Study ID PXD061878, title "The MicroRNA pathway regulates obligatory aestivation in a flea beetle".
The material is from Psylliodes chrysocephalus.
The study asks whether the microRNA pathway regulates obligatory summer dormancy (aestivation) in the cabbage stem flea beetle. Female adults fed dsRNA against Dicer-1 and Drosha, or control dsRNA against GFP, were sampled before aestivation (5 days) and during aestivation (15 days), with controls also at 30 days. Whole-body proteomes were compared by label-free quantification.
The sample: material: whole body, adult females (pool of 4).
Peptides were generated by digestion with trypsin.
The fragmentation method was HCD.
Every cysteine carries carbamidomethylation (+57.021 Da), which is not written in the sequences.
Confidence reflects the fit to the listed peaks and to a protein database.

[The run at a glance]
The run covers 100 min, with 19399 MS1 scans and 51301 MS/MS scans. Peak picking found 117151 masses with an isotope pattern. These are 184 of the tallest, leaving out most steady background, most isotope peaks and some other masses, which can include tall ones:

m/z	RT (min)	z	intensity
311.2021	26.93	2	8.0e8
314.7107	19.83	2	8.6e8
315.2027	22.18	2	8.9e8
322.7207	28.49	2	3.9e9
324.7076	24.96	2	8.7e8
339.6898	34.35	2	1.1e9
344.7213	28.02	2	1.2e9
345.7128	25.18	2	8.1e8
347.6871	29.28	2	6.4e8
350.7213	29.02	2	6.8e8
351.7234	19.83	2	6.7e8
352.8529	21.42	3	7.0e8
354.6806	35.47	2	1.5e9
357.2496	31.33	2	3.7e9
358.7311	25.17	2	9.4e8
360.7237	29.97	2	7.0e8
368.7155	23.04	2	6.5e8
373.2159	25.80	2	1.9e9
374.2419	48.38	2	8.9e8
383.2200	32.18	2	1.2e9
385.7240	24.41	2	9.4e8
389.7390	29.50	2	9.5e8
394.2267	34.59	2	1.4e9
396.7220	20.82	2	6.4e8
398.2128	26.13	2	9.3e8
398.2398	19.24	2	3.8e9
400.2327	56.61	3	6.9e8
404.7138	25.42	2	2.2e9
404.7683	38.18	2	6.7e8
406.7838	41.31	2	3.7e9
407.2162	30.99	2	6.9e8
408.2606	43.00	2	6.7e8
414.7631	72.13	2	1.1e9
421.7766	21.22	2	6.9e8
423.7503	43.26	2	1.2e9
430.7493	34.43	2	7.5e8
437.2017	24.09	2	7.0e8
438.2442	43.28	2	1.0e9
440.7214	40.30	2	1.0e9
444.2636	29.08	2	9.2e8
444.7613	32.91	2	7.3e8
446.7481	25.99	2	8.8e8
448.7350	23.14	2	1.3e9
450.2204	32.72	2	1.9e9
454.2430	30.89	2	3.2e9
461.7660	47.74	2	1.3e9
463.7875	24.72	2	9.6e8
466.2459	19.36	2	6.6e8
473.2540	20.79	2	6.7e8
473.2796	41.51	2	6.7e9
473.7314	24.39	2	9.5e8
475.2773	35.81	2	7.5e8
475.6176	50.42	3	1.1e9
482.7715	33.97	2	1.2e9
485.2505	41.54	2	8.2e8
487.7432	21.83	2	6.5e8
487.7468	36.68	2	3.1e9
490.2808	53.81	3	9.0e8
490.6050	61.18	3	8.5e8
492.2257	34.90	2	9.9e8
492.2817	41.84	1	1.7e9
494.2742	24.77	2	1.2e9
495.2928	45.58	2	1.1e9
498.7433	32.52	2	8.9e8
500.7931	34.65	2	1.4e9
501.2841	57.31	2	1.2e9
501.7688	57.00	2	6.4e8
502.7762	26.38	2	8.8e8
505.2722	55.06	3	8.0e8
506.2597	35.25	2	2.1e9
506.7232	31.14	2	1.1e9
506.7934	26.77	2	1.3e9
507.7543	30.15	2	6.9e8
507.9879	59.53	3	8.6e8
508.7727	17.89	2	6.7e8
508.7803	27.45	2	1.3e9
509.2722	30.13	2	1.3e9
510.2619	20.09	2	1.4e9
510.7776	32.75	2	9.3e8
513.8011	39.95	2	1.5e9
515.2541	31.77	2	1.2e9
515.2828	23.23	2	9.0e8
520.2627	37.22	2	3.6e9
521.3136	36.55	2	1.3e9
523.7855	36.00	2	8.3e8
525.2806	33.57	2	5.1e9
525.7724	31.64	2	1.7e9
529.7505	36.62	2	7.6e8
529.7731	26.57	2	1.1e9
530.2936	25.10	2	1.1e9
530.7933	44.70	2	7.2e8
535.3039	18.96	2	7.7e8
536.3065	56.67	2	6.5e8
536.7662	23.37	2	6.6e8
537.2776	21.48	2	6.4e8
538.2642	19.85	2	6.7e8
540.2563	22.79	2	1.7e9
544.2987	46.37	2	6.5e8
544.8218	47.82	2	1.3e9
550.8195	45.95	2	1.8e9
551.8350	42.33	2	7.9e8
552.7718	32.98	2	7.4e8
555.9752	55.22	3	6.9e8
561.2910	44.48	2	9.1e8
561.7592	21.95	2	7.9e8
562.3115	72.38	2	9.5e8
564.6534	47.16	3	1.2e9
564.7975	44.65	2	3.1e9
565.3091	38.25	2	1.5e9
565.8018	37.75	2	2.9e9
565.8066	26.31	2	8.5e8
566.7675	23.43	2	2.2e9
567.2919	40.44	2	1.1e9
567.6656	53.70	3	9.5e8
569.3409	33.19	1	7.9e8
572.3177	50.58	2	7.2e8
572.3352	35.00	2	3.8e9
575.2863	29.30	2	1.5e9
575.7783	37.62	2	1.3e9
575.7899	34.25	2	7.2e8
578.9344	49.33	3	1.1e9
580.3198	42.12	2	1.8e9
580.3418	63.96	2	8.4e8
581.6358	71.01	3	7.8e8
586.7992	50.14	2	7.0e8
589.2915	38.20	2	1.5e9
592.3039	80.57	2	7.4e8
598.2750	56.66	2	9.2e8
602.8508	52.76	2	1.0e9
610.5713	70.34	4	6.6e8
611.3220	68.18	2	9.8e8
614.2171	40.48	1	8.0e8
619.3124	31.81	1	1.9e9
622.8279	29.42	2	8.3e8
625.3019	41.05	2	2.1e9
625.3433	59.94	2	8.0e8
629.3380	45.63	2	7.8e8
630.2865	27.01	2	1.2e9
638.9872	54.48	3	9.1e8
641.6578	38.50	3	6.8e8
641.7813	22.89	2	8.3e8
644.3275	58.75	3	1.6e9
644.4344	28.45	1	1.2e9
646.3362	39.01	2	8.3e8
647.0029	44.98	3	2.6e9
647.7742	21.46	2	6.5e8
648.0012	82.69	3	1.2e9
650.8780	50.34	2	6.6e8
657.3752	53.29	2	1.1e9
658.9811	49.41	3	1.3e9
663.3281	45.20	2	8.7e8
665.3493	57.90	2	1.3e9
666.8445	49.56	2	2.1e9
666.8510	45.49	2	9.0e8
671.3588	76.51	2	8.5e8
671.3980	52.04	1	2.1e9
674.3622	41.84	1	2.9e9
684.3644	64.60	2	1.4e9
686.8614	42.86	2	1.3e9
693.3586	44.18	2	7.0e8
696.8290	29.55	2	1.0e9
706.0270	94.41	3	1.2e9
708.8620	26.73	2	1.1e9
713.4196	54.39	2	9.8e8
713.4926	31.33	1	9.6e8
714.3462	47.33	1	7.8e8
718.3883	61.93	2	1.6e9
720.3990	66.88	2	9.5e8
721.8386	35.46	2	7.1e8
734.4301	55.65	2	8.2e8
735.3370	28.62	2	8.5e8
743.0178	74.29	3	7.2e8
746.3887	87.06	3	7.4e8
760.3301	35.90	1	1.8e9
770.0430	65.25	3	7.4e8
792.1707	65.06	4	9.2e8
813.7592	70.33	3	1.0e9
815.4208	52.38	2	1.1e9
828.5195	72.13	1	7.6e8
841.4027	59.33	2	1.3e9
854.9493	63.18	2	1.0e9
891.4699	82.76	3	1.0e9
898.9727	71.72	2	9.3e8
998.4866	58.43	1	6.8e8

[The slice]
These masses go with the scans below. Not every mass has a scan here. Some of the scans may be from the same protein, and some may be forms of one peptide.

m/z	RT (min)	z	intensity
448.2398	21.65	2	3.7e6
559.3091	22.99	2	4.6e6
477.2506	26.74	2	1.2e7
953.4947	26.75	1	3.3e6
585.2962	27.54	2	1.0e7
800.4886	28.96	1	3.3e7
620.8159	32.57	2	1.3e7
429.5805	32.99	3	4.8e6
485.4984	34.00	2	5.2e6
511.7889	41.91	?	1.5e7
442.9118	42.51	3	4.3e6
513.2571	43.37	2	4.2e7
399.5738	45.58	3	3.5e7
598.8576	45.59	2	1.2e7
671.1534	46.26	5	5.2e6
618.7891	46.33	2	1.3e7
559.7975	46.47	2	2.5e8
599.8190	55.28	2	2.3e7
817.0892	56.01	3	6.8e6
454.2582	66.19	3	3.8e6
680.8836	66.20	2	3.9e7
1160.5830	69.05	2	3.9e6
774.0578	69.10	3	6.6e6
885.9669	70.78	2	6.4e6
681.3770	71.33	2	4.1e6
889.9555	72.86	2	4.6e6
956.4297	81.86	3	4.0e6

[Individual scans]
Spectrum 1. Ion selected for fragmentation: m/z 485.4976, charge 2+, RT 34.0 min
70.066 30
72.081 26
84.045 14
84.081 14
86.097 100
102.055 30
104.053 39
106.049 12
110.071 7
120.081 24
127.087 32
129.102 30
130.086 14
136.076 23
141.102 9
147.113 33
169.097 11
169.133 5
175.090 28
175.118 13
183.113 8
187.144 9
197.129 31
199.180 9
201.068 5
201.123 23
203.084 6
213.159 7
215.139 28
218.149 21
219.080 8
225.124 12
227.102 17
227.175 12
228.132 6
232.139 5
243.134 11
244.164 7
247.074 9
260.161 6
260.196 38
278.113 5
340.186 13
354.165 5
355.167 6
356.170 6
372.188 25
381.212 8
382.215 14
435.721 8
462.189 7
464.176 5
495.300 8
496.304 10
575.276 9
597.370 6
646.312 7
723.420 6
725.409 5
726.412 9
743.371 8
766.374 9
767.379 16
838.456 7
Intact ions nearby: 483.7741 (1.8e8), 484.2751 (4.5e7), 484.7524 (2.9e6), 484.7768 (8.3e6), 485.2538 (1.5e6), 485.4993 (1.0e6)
Peak identities: -
Proposed peptides: not identified

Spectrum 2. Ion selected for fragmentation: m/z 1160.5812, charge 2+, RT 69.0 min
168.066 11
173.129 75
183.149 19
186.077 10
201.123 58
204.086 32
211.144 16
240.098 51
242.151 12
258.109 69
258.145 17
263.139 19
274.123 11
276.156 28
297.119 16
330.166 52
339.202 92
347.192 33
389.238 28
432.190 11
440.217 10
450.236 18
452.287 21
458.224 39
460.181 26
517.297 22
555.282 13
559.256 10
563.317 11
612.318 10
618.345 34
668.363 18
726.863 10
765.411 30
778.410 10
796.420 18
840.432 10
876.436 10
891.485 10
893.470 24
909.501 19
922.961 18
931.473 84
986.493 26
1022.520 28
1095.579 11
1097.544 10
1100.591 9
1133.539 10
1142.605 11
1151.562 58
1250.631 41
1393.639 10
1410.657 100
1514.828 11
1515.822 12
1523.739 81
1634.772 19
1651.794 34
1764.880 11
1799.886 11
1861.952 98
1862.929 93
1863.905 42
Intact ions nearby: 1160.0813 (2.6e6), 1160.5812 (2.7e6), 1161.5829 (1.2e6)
Peak identities: [(173.129, "a2"), (183.149, "PL-CO internal"), (201.123, "b2"), (211.144, "PL internal"), (240.098, "EQ-H2O internal"), (242.151, "LQ internal"), (258.109, "EQ internal"), (258.145, "y2-H2O"), (274.123, "LC internal"), (276.156, "y2"), (330.166, "b3"), (339.202, "QPL internal"), (389.238, "y3"), (440.217, "b4-H2O"), (452.287, "PLQL internal"), (458.224, "b4"), (517.297, "y4"), (555.282, "b5"), (612.318, "PLQLC internal"), (618.345, "y5"), (668.363, "b6"), (765.411, "y6"), (778.410, "b7-H2O"), (796.420, "b7"), (876.436, "y7-NH3"), (891.485, "b8-H2O"), (893.470, "y7"), (909.501, "b8"), (922.961, "y15-NH3^2"), (931.473, "y15^2"), (986.493, "y16-H2O^2"), (1022.520, "y8"), (1133.539, "y9-H2O"), (1151.562, "y9"), (1250.631, "y10"), (1393.639, "y11-NH3"), (1410.657, "y11"), (1523.739, "y12"), (1634.772, "y13-NH3"), (1651.794, "y13"), (1764.880, "y14"), (1861.952, "y15")]
Proposed peptides:
#1 SIEQPLQLCVEEQFTQIEK with an M+1 precursor: very strong
Protein: Cytochrome P450 (PSYICH_LOCUS5579, A0A9P0CUL1)

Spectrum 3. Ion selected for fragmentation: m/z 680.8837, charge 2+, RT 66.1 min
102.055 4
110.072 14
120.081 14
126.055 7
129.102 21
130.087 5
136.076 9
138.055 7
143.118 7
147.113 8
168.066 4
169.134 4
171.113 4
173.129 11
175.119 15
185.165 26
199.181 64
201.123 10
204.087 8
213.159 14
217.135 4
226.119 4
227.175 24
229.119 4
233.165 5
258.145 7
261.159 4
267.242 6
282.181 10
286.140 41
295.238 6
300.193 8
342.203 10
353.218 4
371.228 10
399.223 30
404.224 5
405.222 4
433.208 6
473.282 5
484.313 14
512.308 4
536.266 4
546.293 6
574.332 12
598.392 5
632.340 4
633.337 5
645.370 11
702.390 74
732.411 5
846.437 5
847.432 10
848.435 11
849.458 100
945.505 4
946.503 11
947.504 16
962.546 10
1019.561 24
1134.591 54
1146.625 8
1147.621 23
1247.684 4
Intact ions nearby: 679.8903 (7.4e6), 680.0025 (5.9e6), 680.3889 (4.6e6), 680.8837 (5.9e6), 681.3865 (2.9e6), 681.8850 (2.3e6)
Peak identities: [(120.081, "immonium F"), (143.118, "GL-CO internal"), (171.113, "GL internal"), (175.119, "y1"), (199.181, "a2"), (201.123, "LD-CO internal"), (227.175, "b2"), (229.119, "LD internal"), (233.165, "LF-CO internal"), (261.159, "LF internal"), (286.140, "LDG internal"), (342.203, "b3"), (371.228, "a4"), (399.223, "b4"), (433.208, "DGLF internal"), (473.282, "y4"), (484.313, "a5"), (512.308, "b5"), (574.332, "y5"), (645.370, "y6"), (702.390, "y7"), (849.458, "y8"), (945.505, "y9-NH3"), (962.546, "y9"), (1019.561, "y10"), (1134.591, "y11"), (1247.684, "y12")]
Proposed peptides:
#1 LLDGLFGATNAIR: very strong
Protein: Cytochrome P450 (PSYICH_LOCUS5579, A0A9P0CUL1)

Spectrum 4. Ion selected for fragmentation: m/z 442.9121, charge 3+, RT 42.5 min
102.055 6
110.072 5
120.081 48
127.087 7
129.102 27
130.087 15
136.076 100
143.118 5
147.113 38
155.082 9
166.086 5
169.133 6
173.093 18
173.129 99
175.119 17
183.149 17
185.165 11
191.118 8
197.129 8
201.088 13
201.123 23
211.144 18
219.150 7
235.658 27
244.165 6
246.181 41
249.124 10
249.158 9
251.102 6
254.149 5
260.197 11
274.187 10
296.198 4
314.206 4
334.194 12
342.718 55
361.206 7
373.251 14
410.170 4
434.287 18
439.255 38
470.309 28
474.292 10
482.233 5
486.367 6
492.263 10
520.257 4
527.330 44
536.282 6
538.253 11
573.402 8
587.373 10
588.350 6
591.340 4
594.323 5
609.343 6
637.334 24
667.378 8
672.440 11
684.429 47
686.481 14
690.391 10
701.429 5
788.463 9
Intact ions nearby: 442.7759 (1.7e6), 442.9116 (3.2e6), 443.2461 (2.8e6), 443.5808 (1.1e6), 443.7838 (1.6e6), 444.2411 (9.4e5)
Peak identities: [(120.081, "immonium F"), (136.076, "immonium Y"), (175.119, "y1"), (235.658, "y4^2"), (254.149, "GPV internal"), (274.187, "y2"), (296.198, "PVV internal"), (410.170, "FFD internal"), (470.309, "y4"), (520.257, "b4-H2O"), (527.330, "y5"), (609.343, "a5"), (637.334, "b5"), (690.391, "y6")]
Proposed peptides:
#1 KFFDVYGPVVR: very strong
Protein: Cytochrome P450 (PSYICH_LOCUS5579, A0A9P0CUL1)

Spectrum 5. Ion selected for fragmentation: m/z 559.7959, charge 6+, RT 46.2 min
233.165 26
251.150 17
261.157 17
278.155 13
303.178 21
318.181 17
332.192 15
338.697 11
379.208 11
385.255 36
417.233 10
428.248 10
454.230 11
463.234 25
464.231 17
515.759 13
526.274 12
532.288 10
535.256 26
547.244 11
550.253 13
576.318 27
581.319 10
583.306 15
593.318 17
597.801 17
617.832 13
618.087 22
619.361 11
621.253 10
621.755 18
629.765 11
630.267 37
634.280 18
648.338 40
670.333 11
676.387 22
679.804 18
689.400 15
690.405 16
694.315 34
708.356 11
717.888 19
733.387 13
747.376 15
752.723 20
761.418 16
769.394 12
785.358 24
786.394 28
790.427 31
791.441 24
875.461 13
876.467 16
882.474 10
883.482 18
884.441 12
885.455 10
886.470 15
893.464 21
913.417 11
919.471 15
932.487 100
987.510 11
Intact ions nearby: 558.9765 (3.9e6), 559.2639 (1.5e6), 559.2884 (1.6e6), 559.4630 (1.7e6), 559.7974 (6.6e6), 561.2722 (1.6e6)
Peak identities: [(251.150, "b2"), (338.697, "y6^2"), (379.208, "b4"), (385.255, "y3"), (515.759, "y9-NH3^2"), (526.274, "b5"), (583.306, "b6"), (597.801, "y10^2"), (619.361, "y5"), (670.333, "b7"), (676.387, "y6"), (717.888, "b14-H2O^2"), (733.387, "y13^2"), (752.723, "y20^3"), (785.358, "b8"), (790.427, "y21^3"), (919.471, "y8"), (987.510, "b19^2")]
Proposed peptides:
#1 LHGAFGSDVVLLSRPEHASAIFQNEGPHPIR with an M+2 precursor: very strong
Protein: Cytochrome P450 (PSYICH_LOCUS5579, A0A9P0CUL1)

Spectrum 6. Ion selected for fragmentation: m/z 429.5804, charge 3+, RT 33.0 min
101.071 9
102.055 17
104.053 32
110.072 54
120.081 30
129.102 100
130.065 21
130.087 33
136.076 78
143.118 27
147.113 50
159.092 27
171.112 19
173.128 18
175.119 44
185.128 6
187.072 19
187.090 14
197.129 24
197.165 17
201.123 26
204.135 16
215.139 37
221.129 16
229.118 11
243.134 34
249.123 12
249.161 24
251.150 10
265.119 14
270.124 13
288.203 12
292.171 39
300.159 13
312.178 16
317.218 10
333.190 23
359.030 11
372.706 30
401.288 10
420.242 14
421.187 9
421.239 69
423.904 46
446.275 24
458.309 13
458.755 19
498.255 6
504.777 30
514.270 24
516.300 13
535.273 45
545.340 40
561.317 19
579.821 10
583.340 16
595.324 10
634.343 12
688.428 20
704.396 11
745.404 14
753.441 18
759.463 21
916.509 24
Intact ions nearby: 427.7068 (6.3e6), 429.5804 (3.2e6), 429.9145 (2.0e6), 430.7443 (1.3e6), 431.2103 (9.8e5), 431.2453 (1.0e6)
Peak identities: [(102.055, "immonium E"), (110.072, "immonium H"), (129.102, "y1-H2O"), (130.087, "y1-NH3"), (136.076, "immonium Y"), (147.113, "y1"), (159.092, "immonium W"), (292.171, "y4^2"), (333.190, "y2"), (421.239, "b7^2"), (423.904, "parent-NH3^3"), (446.275, "y3"), (458.755, "y7^2"), (514.270, "y8-H2O^2"), (579.821, "y9^2"), (583.340, "y4"), (704.396, "b6"), (753.441, "y6"), (916.509, "y7")]
Proposed peptides:
#1 KLEYGLHLWK: very strong
Protein: Cytochrome P450 (PSYICH_LOCUS5579, A0A9P0CUL1)

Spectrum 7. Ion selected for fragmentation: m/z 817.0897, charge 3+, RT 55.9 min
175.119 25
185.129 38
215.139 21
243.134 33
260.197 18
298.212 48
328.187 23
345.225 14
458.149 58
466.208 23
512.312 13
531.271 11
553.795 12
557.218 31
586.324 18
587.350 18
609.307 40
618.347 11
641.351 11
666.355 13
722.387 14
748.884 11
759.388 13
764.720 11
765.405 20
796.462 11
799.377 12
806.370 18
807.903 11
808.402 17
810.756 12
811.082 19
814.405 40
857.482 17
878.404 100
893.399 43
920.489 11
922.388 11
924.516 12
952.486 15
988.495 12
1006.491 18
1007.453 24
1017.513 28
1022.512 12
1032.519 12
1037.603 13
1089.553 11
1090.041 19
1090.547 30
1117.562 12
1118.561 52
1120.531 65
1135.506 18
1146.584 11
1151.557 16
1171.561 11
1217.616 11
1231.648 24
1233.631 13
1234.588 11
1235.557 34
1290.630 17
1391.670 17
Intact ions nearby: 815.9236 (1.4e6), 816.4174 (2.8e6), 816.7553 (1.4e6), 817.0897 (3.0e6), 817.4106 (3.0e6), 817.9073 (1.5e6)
Peak identities: [(586.324, "b5"), (618.347, "y5"), (666.355, "b6-NH3"), (765.405, "y6"), (796.462, "b7"), (810.756, "parent-NH3^3"), (924.516, "b8"), (1022.512, "y8"), (1037.603, "b9"), (1151.557, "y9")]
Proposed peptides:
#1 KSIEQPLQLCVEEQFTQIEK with an M+2 precursor: strong
Protein: Cytochrome P450 (PSYICH_LOCUS5579, A0A9P0CUL1)

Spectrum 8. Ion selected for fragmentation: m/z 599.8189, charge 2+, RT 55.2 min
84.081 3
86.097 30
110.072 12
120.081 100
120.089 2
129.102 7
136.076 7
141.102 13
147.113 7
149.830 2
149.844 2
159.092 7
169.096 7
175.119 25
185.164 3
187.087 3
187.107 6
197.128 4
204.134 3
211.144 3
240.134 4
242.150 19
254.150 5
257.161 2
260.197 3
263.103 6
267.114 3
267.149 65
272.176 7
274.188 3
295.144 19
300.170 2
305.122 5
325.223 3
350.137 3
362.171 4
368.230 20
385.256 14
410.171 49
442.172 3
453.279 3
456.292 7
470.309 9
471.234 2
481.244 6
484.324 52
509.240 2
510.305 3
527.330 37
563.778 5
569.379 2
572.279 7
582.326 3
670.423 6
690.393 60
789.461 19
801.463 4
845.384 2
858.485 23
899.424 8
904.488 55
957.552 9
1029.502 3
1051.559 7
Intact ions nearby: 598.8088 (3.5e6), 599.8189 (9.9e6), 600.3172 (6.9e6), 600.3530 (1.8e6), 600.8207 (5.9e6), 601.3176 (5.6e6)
Relative to scan 4, this peptide measures about 128.09 Da lighter. Recurring here: scan 4's y1, y2, y4, y5 and y6. Shifted by that mass: that scan's b5 to 509.240 (b4 here).
Peak identities: [(120.081, "immonium F"), (136.076, "immonium Y"), (175.119, "y1"), (197.128, "PV internal"), (254.150, "GPV internal"), (257.161, "y2-NH3"), (263.103, "FD internal"), (267.149, "a2"), (274.188, "y2"), (295.144, "b2"), (362.171, "FDV internal"), (410.171, "b3"), (453.279, "y4-NH3"), (470.309, "y4"), (481.244, "a4"), (509.240, "b4"), (510.305, "y5-NH3"), (527.330, "y5"), (690.393, "y6"), (789.461, "y7"), (904.488, "y8"), (1051.559, "y9")]
Proposed peptides:
#1 FFDVYGPVVR: very strong
Protein: Cytochrome P450 (PSYICH_LOCUS5579, A0A9P0CUL1)

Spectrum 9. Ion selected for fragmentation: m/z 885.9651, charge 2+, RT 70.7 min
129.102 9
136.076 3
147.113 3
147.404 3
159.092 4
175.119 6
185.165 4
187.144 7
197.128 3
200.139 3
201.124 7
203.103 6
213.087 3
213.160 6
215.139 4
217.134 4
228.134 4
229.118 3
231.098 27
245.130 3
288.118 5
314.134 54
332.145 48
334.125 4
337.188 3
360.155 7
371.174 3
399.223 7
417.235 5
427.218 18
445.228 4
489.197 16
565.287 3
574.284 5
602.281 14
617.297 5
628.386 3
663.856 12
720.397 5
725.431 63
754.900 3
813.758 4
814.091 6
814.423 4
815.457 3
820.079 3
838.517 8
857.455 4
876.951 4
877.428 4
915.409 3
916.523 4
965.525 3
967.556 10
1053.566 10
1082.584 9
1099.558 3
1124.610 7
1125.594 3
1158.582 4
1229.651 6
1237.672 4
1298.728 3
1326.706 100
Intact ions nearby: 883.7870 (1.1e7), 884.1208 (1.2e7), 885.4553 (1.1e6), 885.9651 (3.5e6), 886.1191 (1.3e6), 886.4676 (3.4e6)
Peak identities: [(175.119, "y1"), (187.144, "TI-CO internal"), (197.128, "PV internal"), (201.124, "SL internal"), (203.103, "a2"), (213.087, "b2-H2O"), (215.139, "TI internal"), (217.134, "PF-CO internal"), (231.098, "b2"), (245.130, "PF internal"), (314.134, "b3-H2O"), (332.145, "b3"), (360.155, "PFD internal"), (417.235, "a4"), (427.218, "b4-H2O"), (445.228, "b4"), (489.197, "PFDE internal"), (602.281, "PFDEI internal"), (663.856, "y12^2"), (720.397, "y13^2"), (725.431, "y7"), (838.517, "y8"), (915.409, "b8-H2O"), (967.556, "y9"), (1082.584, "y10"), (1229.651, "y11"), (1326.706, "y12")]
Proposed peptides:
#1 TETIPFDEIPGPVSLR: very strong
Protein: Cytochrome P450 (PSYICH_LOCUS5579, A0A9P0CUL1)

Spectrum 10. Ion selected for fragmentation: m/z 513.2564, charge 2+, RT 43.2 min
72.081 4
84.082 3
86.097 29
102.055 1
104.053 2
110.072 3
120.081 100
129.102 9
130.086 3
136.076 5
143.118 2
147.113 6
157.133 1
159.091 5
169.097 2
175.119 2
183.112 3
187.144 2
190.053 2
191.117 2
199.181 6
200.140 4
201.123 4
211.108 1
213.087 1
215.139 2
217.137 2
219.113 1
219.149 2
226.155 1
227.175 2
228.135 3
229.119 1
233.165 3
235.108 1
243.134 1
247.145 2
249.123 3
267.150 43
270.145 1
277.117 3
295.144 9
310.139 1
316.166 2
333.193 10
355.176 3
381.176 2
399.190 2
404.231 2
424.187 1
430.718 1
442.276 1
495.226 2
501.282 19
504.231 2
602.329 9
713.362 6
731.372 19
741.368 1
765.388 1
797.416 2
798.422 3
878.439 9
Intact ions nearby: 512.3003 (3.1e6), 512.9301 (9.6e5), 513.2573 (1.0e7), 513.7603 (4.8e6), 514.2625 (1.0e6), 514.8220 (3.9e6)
Peak identities: [(84.082, "immonium K-NH3"), (102.055, "immonium E"), (120.081, "immonium F"), (129.102, "y1-H2O"), (130.086, "y1-NH3"), (147.113, "y1"), (159.091, "immonium W"), (169.097, "PA internal"), (249.123, "FE-CO internal"), (267.150, "a2"), (270.145, "TPA internal"), (277.117, "FE internal"), (295.144, "b2"), (316.166, "y2-NH3"), (333.193, "y2"), (355.176, "PAW internal"), (399.190, "ETPA internal"), (404.231, "y3"), (424.187, "b3"), (430.718, "y7-H2O^2"), (501.282, "y4"), (602.329, "y5"), (713.362, "y6-H2O"), (731.372, "y6"), (878.439, "y7")]
Proposed peptides:
#1 FFETPAWK: very strong
Protein: Cytochrome P450 (PSYICH_LOCUS5579, A0A9P0CUL1)

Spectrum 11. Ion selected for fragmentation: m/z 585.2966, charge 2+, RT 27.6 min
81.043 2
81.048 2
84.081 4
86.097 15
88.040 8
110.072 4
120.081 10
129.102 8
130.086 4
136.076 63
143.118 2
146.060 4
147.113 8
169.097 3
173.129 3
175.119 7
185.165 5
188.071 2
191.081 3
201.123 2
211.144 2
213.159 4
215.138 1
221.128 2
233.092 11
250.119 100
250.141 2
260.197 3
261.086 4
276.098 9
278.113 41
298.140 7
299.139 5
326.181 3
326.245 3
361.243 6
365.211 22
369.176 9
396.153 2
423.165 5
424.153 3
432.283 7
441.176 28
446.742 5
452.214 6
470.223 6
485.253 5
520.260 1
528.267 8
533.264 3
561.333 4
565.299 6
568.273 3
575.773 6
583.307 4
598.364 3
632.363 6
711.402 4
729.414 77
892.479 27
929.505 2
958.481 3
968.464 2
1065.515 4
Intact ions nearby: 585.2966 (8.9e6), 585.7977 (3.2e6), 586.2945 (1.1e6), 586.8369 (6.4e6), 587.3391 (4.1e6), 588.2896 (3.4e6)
Peak identities: [(84.081, "immonium K-NH3"), (86.097, "immonium L/I"), (129.102, "y1-H2O"), (130.086, "y1-NH3"), (136.076, "immonium Y"), (147.113, "y1"), (169.097, "PA internal"), (215.138, "TL internal"), (250.119, "a2"), (260.197, "y2"), (261.086, "b2-NH3"), (278.113, "b2"), (298.140, "PAE internal"), (361.243, "y3"), (365.211, "y7^2"), (369.176, "PAEA internal"), (423.165, "b3-H2O"), (424.153, "b3-NH3"), (432.283, "y4"), (441.176, "b3"), (446.742, "y8^2"), (470.223, "PAEAT internal"), (583.307, "PAEATL internal"), (632.363, "y6"), (711.402, "y7-H2O"), (729.414, "y7"), (892.479, "y8")]
Proposed peptides:
#1 NYYPAEATLK: very strong
Protein: NADH-ubiquinone oxidoreductase chain 2 (nad2, A0A3G1GS42)

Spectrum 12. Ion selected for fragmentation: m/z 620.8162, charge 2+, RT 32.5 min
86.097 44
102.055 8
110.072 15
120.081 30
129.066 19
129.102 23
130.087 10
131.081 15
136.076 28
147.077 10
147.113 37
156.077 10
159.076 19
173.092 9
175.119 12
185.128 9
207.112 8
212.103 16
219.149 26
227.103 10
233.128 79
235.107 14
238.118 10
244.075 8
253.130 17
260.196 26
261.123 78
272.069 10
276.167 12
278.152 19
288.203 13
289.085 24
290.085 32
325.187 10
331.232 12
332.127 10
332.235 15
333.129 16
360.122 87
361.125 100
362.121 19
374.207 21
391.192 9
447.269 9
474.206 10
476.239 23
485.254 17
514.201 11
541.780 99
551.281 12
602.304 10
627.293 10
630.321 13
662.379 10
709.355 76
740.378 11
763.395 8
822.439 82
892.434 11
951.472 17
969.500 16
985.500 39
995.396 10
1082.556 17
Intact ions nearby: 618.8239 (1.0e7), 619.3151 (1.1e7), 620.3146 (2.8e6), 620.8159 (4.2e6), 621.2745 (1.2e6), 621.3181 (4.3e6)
Peak identities: [(86.097, "immonium L/I"), (129.102, "y1-H2O"), (130.087, "y1-NH3"), (131.081, "a2"), (136.076, "immonium Y"), (147.113, "y1"), (159.076, "b2"), (238.118, "b3-H2O"), (261.123, "y2-NH3"), (278.152, "y2"), (374.207, "PYL internal"), (541.780, "y10^2"), (551.281, "y5"), (709.355, "y7"), (822.439, "y8"), (985.500, "y9"), (1082.556, "y10")]
Proposed peptides:
#1 ASPYLSASSVMK: very strong
Protein: Cytochrome P450 (PSYICH_LOCUS5579, A0A9P0CUL1)

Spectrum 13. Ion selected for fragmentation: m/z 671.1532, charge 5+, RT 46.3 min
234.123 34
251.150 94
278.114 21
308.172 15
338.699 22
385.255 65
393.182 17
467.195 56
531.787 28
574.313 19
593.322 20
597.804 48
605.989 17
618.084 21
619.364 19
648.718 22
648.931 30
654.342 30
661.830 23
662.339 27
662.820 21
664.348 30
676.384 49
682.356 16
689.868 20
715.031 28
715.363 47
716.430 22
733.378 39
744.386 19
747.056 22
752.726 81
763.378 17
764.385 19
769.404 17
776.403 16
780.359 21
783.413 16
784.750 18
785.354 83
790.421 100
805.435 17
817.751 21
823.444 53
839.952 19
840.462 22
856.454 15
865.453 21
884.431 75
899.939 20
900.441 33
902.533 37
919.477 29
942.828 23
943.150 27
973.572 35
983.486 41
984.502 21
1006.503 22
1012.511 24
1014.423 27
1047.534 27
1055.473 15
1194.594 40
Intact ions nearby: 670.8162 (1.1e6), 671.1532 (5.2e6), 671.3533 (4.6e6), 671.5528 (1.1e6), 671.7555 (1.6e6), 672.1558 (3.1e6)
Peak identities: [(251.150, "b2"), (308.172, "b3"), (338.699, "y6^2"), (385.255, "y3"), (393.182, "b8^2"), (597.804, "y10^2"), (605.989, "b17^3"), (619.364, "y5"), (654.342, "y11^2"), (676.384, "y6"), (682.356, "b20^3"), (689.868, "y12^2"), (715.031, "y19^3"), (715.363, "y19^3 13C"), (733.378, "y13^2"), (752.726, "y20^3"), (785.354, "b8"), (790.421, "y21^3"), (805.435, "y7"), (823.444, "y22^3"), (839.952, "b16^2"), (856.454, "y23^3"), (884.431, "b9"), (919.477, "y8"), (942.828, "y26^3"), (983.486, "b10"), (1047.534, "y9"), (1194.594, "y10")]
Proposed peptides:
#1 LHGAFGSDVVLLSRPEHASAIFQNEGPHPIR: very strong
Protein: Cytochrome P450 (PSYICH_LOCUS5579, A0A9P0CUL1)

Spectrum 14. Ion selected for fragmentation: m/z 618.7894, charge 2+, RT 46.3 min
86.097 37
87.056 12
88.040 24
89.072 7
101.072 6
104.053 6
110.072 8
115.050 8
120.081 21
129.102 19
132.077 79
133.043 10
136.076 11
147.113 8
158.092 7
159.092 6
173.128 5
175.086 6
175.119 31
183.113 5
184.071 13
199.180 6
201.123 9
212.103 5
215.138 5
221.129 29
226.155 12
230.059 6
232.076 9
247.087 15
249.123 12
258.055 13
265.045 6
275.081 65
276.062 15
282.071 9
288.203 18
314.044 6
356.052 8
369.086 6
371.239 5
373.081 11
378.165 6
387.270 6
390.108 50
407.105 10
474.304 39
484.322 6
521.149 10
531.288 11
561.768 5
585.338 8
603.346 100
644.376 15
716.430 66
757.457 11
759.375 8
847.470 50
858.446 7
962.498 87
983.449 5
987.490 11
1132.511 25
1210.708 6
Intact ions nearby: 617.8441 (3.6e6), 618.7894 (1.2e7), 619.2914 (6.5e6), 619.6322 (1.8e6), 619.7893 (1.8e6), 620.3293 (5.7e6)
Peak identities: [(86.097, "immonium L/I"), (87.056, "a1"), (88.040, "immonium D"), (104.053, "immonium M"), (133.043, "immonium C(cam)"), (158.092, "y1-NH3"), (175.119, "y1"), (247.087, "a2"), (258.055, "b2-NH3"), (275.081, "b2"), (288.203, "y2"), (373.081, "b3-NH3"), (387.270, "y3"), (390.108, "b3"), (407.105, "CDM internal"), (474.304, "y4"), (521.149, "b4"), (561.768, "y9^2"), (585.338, "y5-H2O"), (603.346, "y5"), (716.430, "y6"), (847.470, "y7"), (962.498, "y8")]
Proposed peptides:
#1 NCDMIESVLR: very strong
Protein: Cytochrome P450 (PSYICH_LOCUS5579, A0A9P0CUL1)
Likely interfering peptide: ACADPKPGSVILLENLR, 3+, precursor 618.34. Ions: b2 232.076, y4 531.288, y5 644.376, y6 757.457, y11 1210.708

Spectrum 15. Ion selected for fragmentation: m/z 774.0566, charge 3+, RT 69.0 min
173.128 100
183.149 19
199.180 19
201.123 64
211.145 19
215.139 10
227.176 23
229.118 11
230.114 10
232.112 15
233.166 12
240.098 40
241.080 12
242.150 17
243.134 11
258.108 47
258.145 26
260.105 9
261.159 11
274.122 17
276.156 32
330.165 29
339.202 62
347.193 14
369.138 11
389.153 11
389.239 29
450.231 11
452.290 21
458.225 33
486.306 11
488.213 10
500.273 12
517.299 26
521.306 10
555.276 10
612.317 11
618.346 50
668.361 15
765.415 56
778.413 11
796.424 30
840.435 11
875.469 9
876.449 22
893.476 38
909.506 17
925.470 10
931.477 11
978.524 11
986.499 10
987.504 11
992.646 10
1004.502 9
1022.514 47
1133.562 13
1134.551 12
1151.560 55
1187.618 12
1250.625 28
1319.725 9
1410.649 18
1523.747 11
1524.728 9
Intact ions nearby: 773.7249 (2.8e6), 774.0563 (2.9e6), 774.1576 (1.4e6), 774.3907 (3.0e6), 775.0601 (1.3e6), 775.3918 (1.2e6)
Peak identities: [(173.128, "a2"), (183.149, "PL-CO internal"), (201.123, "b2"), (211.145, "PL internal"), (215.139, "IE-CO internal"), (229.118, "VE internal"), (230.114, "TQ internal"), (232.112, "CV-CO internal"), (240.098, "EQ-H2O internal"), (242.150, "LQ internal"), (243.134, "IE internal"), (258.108, "EQ internal"), (258.145, "y2-H2O"), (260.105, "CV internal"), (274.122, "LC internal"), (276.156, "y2"), (330.165, "b3"), (339.202, "QPL internal"), (389.239, "y3"), (452.290, "PLQL internal"), (458.225, "b4"), (500.273, "y4-NH3"), (517.299, "y4"), (555.276, "b5"), (612.317, "PLQLC internal"), (618.346, "y5"), (668.361, "b6"), (765.415, "y6"), (778.413, "b7-H2O"), (796.424, "b7"), (875.469, "y7-H2O"), (876.449, "y7-NH3"), (893.476, "y7"), (909.506, "b8"), (931.477, "y15^2"), (986.499, "y16-H2O^2"), (1004.502, "y8-H2O"), (1022.514, "y8"), (1133.562, "y9-H2O"), (1151.560, "y9"), (1250.625, "y10"), (1410.649, "y11"), (1523.747, "y12")]
Proposed peptides:
#1 SIEQPLQLCVEEQFTQIEK with an M+1 precursor: very strong
Protein: Cytochrome P450 (PSYICH_LOCUS5579, A0A9P0CUL1)

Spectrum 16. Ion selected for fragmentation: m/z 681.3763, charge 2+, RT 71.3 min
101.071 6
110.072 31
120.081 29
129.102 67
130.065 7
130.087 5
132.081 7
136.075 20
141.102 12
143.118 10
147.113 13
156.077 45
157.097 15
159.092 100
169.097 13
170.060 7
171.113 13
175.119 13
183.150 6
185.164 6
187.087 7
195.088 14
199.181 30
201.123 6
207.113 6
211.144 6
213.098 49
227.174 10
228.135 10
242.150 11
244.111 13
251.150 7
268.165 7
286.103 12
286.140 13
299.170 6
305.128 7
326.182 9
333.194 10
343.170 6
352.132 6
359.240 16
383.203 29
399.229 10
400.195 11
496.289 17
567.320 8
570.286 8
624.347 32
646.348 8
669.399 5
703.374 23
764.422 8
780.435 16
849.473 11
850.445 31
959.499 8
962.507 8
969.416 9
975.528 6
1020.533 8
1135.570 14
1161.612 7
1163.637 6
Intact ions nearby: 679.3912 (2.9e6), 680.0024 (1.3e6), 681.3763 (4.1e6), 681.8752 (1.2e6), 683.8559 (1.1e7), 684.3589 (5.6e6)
Relative to scan 3, the neutral mass is about 0.99 Da heavier. Recurring here: that scan's b2, b4 and y1. Moved by the same mass: scan 3's y6 to 646.348, y7 to 703.374, y8 to 850.445, y10 to 1020.533, y11 to 1135.570.
Peak identities: [(120.081, "immonium F"), (175.119, "y1"), (199.181, "a2"), (227.174, "b2"), (359.240, "y3"), (399.229, "b4"), (646.348, "y6"), (703.374, "y7"), (850.445, "y8"), (1020.533, "y10"), (1135.570, "y11")]
Proposed peptides:
#1 LLDGLFGATN[Deamidated]AIR: very strong
Protein: Cytochrome P450 (PSYICH_LOCUS5579, A0A9P0CUL1)

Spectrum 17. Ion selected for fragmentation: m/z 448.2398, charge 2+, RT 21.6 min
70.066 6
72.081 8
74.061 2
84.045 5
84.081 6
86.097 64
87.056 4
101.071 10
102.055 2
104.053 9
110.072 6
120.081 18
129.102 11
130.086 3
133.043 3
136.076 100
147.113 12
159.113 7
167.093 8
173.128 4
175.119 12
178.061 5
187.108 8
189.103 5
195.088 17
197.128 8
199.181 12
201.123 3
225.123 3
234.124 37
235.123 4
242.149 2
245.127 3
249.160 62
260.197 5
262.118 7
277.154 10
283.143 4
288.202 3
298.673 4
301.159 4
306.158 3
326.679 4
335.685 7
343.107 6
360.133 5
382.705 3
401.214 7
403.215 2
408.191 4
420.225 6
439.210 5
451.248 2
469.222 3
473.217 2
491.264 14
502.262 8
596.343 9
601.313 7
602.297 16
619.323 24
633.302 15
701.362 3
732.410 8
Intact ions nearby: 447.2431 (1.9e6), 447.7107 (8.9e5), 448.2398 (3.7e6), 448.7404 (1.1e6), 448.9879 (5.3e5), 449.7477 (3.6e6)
Peak identities: [(84.045, "immonium Q-NH3"), (84.081, "immonium K-NH3"), (86.097, "immonium L/I"), (101.071, "immonium Q"), (129.102, "y1-H2O"), (130.086, "y1-NH3"), (133.043, "immonium C(cam)"), (136.076, "immonium Y"), (147.113, "y1"), (242.149, "LQ internal"), (249.160, "a2"), (260.197, "y2"), (277.154, "b2"), (360.133, "QAC internal"), (420.225, "y3"), (473.217, "LQAC internal"), (491.264, "y4"), (602.297, "y5-NH3"), (619.323, "y5"), (732.410, "y6")]
Proposed peptides:
#1 YLQACLK: very strong
Protein: Cytochrome P450 (PSYICH_LOCUS5579, A0A9P0CUL1)

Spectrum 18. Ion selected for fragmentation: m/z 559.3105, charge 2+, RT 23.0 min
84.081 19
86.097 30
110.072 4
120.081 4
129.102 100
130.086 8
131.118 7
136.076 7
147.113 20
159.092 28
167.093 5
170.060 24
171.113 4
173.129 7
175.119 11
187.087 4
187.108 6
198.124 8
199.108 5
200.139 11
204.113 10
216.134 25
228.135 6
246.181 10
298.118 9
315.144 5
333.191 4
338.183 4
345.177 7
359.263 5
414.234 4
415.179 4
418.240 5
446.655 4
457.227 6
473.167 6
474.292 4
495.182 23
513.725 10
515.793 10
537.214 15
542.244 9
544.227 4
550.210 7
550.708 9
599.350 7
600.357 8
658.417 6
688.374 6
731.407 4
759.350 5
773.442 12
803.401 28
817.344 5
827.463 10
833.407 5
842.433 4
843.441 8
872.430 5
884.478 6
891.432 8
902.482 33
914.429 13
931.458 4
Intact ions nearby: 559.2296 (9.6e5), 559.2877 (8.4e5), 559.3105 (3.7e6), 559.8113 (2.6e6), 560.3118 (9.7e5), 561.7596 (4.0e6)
Peak identities: [(84.081, "immonium K-NH3"), (86.097, "immonium L/I"), (129.102, "y1-H2O"), (130.086, "y1-NH3"), (147.113, "y1"), (198.124, "b2-H2O"), (199.108, "b2-NH3"), (216.134, "b2"), (246.181, "y2"), (345.177, "b3"), (359.263, "y3"), (415.179, "DALD internal"), (474.292, "y4"), (515.793, "y9^2"), (658.417, "y6"), (759.350, "b7"), (773.442, "y7"), (872.430, "b8"), (884.478, "y8-H2O"), (902.482, "y8")]
Proposed peptides:
#1 SKEDALDIVK: very strong
Protein: Peptidyl-prolyl cis-trans isomerase (PSYICH_LOCUS1779, A0A9P0CI30)

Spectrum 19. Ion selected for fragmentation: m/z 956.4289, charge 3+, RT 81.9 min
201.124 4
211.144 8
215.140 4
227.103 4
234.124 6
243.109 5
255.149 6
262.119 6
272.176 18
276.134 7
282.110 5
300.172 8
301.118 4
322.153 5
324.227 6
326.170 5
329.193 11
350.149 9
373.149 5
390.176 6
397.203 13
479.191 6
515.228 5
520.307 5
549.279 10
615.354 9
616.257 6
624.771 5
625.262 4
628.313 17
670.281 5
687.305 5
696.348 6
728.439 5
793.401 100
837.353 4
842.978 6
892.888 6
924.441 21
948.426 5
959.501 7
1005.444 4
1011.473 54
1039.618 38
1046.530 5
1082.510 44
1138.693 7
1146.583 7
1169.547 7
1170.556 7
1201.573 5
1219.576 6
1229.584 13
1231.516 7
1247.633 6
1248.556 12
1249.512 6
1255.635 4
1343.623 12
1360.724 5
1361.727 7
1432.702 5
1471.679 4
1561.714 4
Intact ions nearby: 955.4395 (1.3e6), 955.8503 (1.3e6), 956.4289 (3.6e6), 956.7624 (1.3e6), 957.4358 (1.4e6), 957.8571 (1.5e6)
Peak identities: [(201.124, "LS internal"), (234.124, "NF-CO internal"), (243.109, "QN internal"), (255.149, "y2-NH3"), (262.119, "NF internal"), (272.176, "y2"), (276.134, "FQ internal"), (300.172, "b2"), (301.118, "NDA internal"), (329.193, "y3"), (390.176, "FQN internal"), (397.203, "y7^2"), (549.279, "y5"), (670.281, "b6-NH3"), (687.305, "b6"), (696.348, "y6"), (793.401, "y7"), (924.441, "y8"), (948.426, "b9"), (1005.444, "b10"), (1011.473, "y9"), (1082.510, "y10"), (1229.584, "y11"), (1231.516, "b12-NH3"), (1343.623, "y12"), (1471.679, "y13")]
Proposed peptides:
#1 WLSNDAGGFGNEFQNFASMPFGYGPR with an M+1 precursor: very strong
Protein: Cytochrome P450 (PSYICH_LOCUS5579, A0A9P0CUL1)

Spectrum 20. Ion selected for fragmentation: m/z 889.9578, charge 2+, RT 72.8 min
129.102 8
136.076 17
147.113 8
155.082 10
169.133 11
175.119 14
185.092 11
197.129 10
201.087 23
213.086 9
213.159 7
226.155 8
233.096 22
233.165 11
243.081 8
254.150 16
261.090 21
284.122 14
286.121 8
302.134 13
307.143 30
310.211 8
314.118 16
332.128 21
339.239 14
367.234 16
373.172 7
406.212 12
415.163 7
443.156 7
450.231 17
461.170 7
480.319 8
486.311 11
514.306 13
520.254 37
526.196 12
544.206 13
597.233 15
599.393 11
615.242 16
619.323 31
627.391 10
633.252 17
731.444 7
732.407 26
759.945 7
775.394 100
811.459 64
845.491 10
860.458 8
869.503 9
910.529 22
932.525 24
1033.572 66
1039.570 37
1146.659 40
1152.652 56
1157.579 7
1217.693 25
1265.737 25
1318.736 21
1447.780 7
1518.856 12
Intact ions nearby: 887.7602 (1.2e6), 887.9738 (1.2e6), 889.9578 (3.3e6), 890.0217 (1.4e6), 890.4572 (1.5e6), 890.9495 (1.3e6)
Peak identities: [(129.102, "y1-H2O"), (147.113, "y1"), (201.087, "AE internal"), (213.159, "IV internal"), (233.096, "a2"), (243.081, "b2-H2O"), (261.090, "b2"), (284.122, "AET-H2O internal"), (302.134, "AET internal"), (307.143, "y2"), (314.118, "b3-H2O"), (332.128, "b3"), (373.172, "AETA internal"), (406.212, "y3"), (443.156, "b4-H2O"), (461.170, "b4"), (520.254, "y4"), (544.206, "b5-H2O"), (615.242, "b6-H2O"), (619.323, "y5"), (633.252, "b6"), (732.407, "y6"), (845.491, "y7"), (932.525, "y8"), (1033.572, "y9"), (1146.659, "y10"), (1217.693, "y11"), (1318.736, "y12"), (1447.780, "y13")]
Proposed peptides:
#1 EMAETAITSLIVNVCK: very strong
Protein: Cytochrome P450 (PSYICH_LOCUS5579, A0A9P0CUL1)

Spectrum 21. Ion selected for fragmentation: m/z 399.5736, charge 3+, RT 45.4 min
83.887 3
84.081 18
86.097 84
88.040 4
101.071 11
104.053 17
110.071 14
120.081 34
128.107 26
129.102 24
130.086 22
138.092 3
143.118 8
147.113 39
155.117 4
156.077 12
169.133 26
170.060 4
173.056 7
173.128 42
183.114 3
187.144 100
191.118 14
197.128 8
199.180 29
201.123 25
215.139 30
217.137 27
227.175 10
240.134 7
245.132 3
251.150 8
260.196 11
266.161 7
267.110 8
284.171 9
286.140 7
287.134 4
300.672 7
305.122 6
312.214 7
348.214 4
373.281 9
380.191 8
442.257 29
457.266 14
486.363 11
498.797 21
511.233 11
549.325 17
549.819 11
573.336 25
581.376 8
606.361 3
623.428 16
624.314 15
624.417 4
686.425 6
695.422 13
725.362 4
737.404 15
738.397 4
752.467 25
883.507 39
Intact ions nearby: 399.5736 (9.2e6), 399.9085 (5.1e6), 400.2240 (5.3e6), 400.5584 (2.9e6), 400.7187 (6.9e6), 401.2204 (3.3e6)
Peak identities: [(84.081, "immonium K-NH3"), (86.097, "immonium L/I"), (104.053, "immonium M"), (110.071, "immonium H"), (129.102, "y1-H2O"), (130.086, "y1-NH3"), (147.113, "y1"), (173.128, "a2"), (183.114, "b2-H2O"), (187.144, "y3^2"), (197.128, "TL-H2O internal"), (199.180, "LL-CO internal"), (201.123, "b2"), (215.139, "TL internal"), (217.137, "LM-CO internal"), (227.175, "LL internal"), (245.132, "LM internal"), (251.150, "HL internal"), (260.196, "y2"), (267.110, "EH internal"), (312.214, "y5^2"), (373.281, "y3"), (380.191, "EHL internal"), (442.257, "y7^2"), (486.363, "y4"), (498.797, "y8^2"), (511.233, "LMEH internal"), (549.325, "y9^2"), (623.428, "y5"), (752.467, "y6"), (883.507, "y7")]
Proposed peptides:
#1 VTLMEHLLLK: very strong
Protein: Cytochrome P450 (PSYICH_LOCUS5579, A0A9P0CUL1)

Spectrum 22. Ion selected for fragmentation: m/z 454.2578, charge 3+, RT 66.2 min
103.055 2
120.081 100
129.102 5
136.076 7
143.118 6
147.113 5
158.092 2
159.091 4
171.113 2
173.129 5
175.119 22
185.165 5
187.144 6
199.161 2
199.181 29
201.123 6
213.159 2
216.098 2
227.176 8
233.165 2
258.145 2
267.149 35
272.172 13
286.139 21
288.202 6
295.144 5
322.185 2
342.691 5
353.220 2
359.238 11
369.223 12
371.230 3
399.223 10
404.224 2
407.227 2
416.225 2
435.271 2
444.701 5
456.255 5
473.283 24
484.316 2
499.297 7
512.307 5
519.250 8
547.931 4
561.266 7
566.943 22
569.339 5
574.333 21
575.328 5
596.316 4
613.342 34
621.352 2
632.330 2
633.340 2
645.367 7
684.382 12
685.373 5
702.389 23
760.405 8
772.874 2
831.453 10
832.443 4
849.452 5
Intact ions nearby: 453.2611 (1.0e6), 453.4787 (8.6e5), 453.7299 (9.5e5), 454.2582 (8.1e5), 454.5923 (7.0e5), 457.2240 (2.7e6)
The same neutral mass as scan 3, at another charge and at about the same time. Recurring here: scan 3's b4, b5, y1, y4, y5, y6, y7 and y8.
Peak identities: [(120.081, "immonium F"), (143.118, "GL-CO internal"), (158.092, "y1-NH3"), (171.113, "GL internal"), (175.119, "y1"), (199.181, "a2"), (216.098, "TN internal"), (227.176, "b2"), (286.139, "LDG internal"), (288.202, "y2"), (342.691, "y7-H2O^2"), (359.238, "y3"), (371.230, "a4"), (399.223, "b4"), (416.225, "y8-H2O^2"), (456.255, "y4-NH3"), (473.283, "y4"), (484.316, "a5"), (512.307, "b5"), (574.333, "y5"), (645.367, "y6"), (684.382, "y7-H2O"), (702.389, "y7"), (831.453, "y8-H2O"), (849.452, "y8")]
Proposed peptides:
#1 LLDGLFGATNAIR: very strong
Protein: Cytochrome P450 (PSYICH_LOCUS5579, A0A9P0CUL1)

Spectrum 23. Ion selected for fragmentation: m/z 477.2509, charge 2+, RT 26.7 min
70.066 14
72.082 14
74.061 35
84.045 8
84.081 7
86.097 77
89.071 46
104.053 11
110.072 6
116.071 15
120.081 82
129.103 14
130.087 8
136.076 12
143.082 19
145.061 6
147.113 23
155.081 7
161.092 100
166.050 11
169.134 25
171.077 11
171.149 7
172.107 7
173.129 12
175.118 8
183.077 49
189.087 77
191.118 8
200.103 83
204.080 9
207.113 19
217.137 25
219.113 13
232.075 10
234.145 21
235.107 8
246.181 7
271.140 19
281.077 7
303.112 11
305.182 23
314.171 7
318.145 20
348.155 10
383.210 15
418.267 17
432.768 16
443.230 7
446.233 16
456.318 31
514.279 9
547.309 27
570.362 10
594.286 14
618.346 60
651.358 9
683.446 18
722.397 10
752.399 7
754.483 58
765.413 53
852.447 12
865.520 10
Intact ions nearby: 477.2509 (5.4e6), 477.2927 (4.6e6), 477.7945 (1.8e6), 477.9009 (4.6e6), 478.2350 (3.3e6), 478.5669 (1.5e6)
Peak identities: [(74.061, "a1"), (84.045, "immonium E-H2O"), (84.081, "immonium K-NH3"), (86.097, "immonium L/I"), (120.081, "immonium F"), (129.103, "y1-H2O"), (130.087, "y1-NH3"), (147.113, "y1"), (161.092, "a2"), (171.077, "b2-H2O"), (189.087, "b2"), (191.118, "FA-CO internal"), (207.113, "SF-CO internal"), (219.113, "FA internal"), (234.145, "y2"), (235.107, "SF internal"), (305.182, "y3"), (314.171, "AEL internal"), (318.145, "b3-H2O"), (348.155, "FAE internal"), (383.210, "y7^2"), (418.267, "y4"), (547.309, "y5"), (618.346, "y6"), (765.413, "y7"), (852.447, "y8")]
Proposed peptides:
#1 TSFAELASK: very strong
Protein: Peptidyl-prolyl cis-trans isomerase (PSYICH_LOCUS1779, A0A9P0CI30)

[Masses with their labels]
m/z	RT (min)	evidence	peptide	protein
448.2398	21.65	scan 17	YLQACLK	Cytochrome P450 (A0A9P0CUL1)
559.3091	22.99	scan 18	SKEDALDIVK	Peptidyl-prolyl cis-trans isomerase (A0A9P0CI30)
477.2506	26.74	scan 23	TSFAELASK	Peptidyl-prolyl cis-trans isomerase (A0A9P0CI30)
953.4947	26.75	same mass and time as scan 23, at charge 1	TSFAELASK	Peptidyl-prolyl cis-trans isomerase (A0A9P0CI30)
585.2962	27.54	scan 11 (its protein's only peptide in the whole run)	NYYPAEATLK	nad2 (rests on one peptide)
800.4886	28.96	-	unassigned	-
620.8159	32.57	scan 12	ASPYLSASSVMK	Cytochrome P450 (A0A9P0CUL1)
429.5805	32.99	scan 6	KLEYGLHLWK	Cytochrome P450 (A0A9P0CUL1)
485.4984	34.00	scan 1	unassigned	-
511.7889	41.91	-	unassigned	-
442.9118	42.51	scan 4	KFFDVYGPVVR	Cytochrome P450 (A0A9P0CUL1)
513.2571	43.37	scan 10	FFETPAWK	Cytochrome P450 (A0A9P0CUL1)
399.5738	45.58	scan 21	VTLMEHLLLK	Cytochrome P450 (A0A9P0CUL1)
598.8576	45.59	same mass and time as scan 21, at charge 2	VTLMEHLLLK	Cytochrome P450 (A0A9P0CUL1)
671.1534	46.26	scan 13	LHGAFGSDVVLLSRPEHASAIFQNEGPHPIR	Cytochrome P450 (A0A9P0CUL1)
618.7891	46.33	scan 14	NCDMIESVLR	Cytochrome P450 (A0A9P0CUL1)
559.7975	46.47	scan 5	LHGAFGSDVVLLSRPEHASAIFQNEGPHPIR with an M+2 precursor	Cytochrome P450 (A0A9P0CUL1)
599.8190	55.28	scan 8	FFDVYGPVVR	Cytochrome P450 (A0A9P0CUL1)
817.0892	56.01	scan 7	KSIEQPLQLCVEEQFTQIEK with an M+2 precursor	Cytochrome P450 (A0A9P0CUL1)
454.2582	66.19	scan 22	LLDGLFGATNAIR	Cytochrome P450 (A0A9P0CUL1)
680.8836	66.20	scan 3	LLDGLFGATNAIR	Cytochrome P450 (A0A9P0CUL1)
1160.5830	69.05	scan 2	SIEQPLQLCVEEQFTQIEK with an M+1 precursor	Cytochrome P450 (A0A9P0CUL1)
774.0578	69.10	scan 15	SIEQPLQLCVEEQFTQIEK with an M+1 precursor	Cytochrome P450 (A0A9P0CUL1)
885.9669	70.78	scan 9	TETIPFDEIPGPVSLR	Cytochrome P450 (A0A9P0CUL1)
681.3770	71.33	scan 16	LLDGLFGATN[Deamidated]AIR	Cytochrome P450 (A0A9P0CUL1)
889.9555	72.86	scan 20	EMAETAITSLIVNVCK	Cytochrome P450 (A0A9P0CUL1)
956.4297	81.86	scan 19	WLSNDAGGFGNEFQNFASMPFGYGPR with an M+1 precursor	Cytochrome P450 (A0A9P0CUL1)

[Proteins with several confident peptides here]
- Scans 2, 3, 4, 5, 6, 7, 8, 9, 10, 12, 13, 14, 15, 16, 17, 19, 20, 21 and 22: 15 peptides of Cytochrome P450 (PSYICH_LOCUS5579, A0A9P0CUL1). These scans cover residues 57-84, 130-171, 205-224, 285-315, 320-329, 352-361, 426-432, 490-515 and 521-536 of its 569 residues.
- Scans 18 and 23: 2 peptides of Peptidyl-prolyl cis-trans isomerase (PSYICH_LOCUS1779, A0A9P0CI30). These scans cover residues 77-86 and 97-105 of its 159 residues.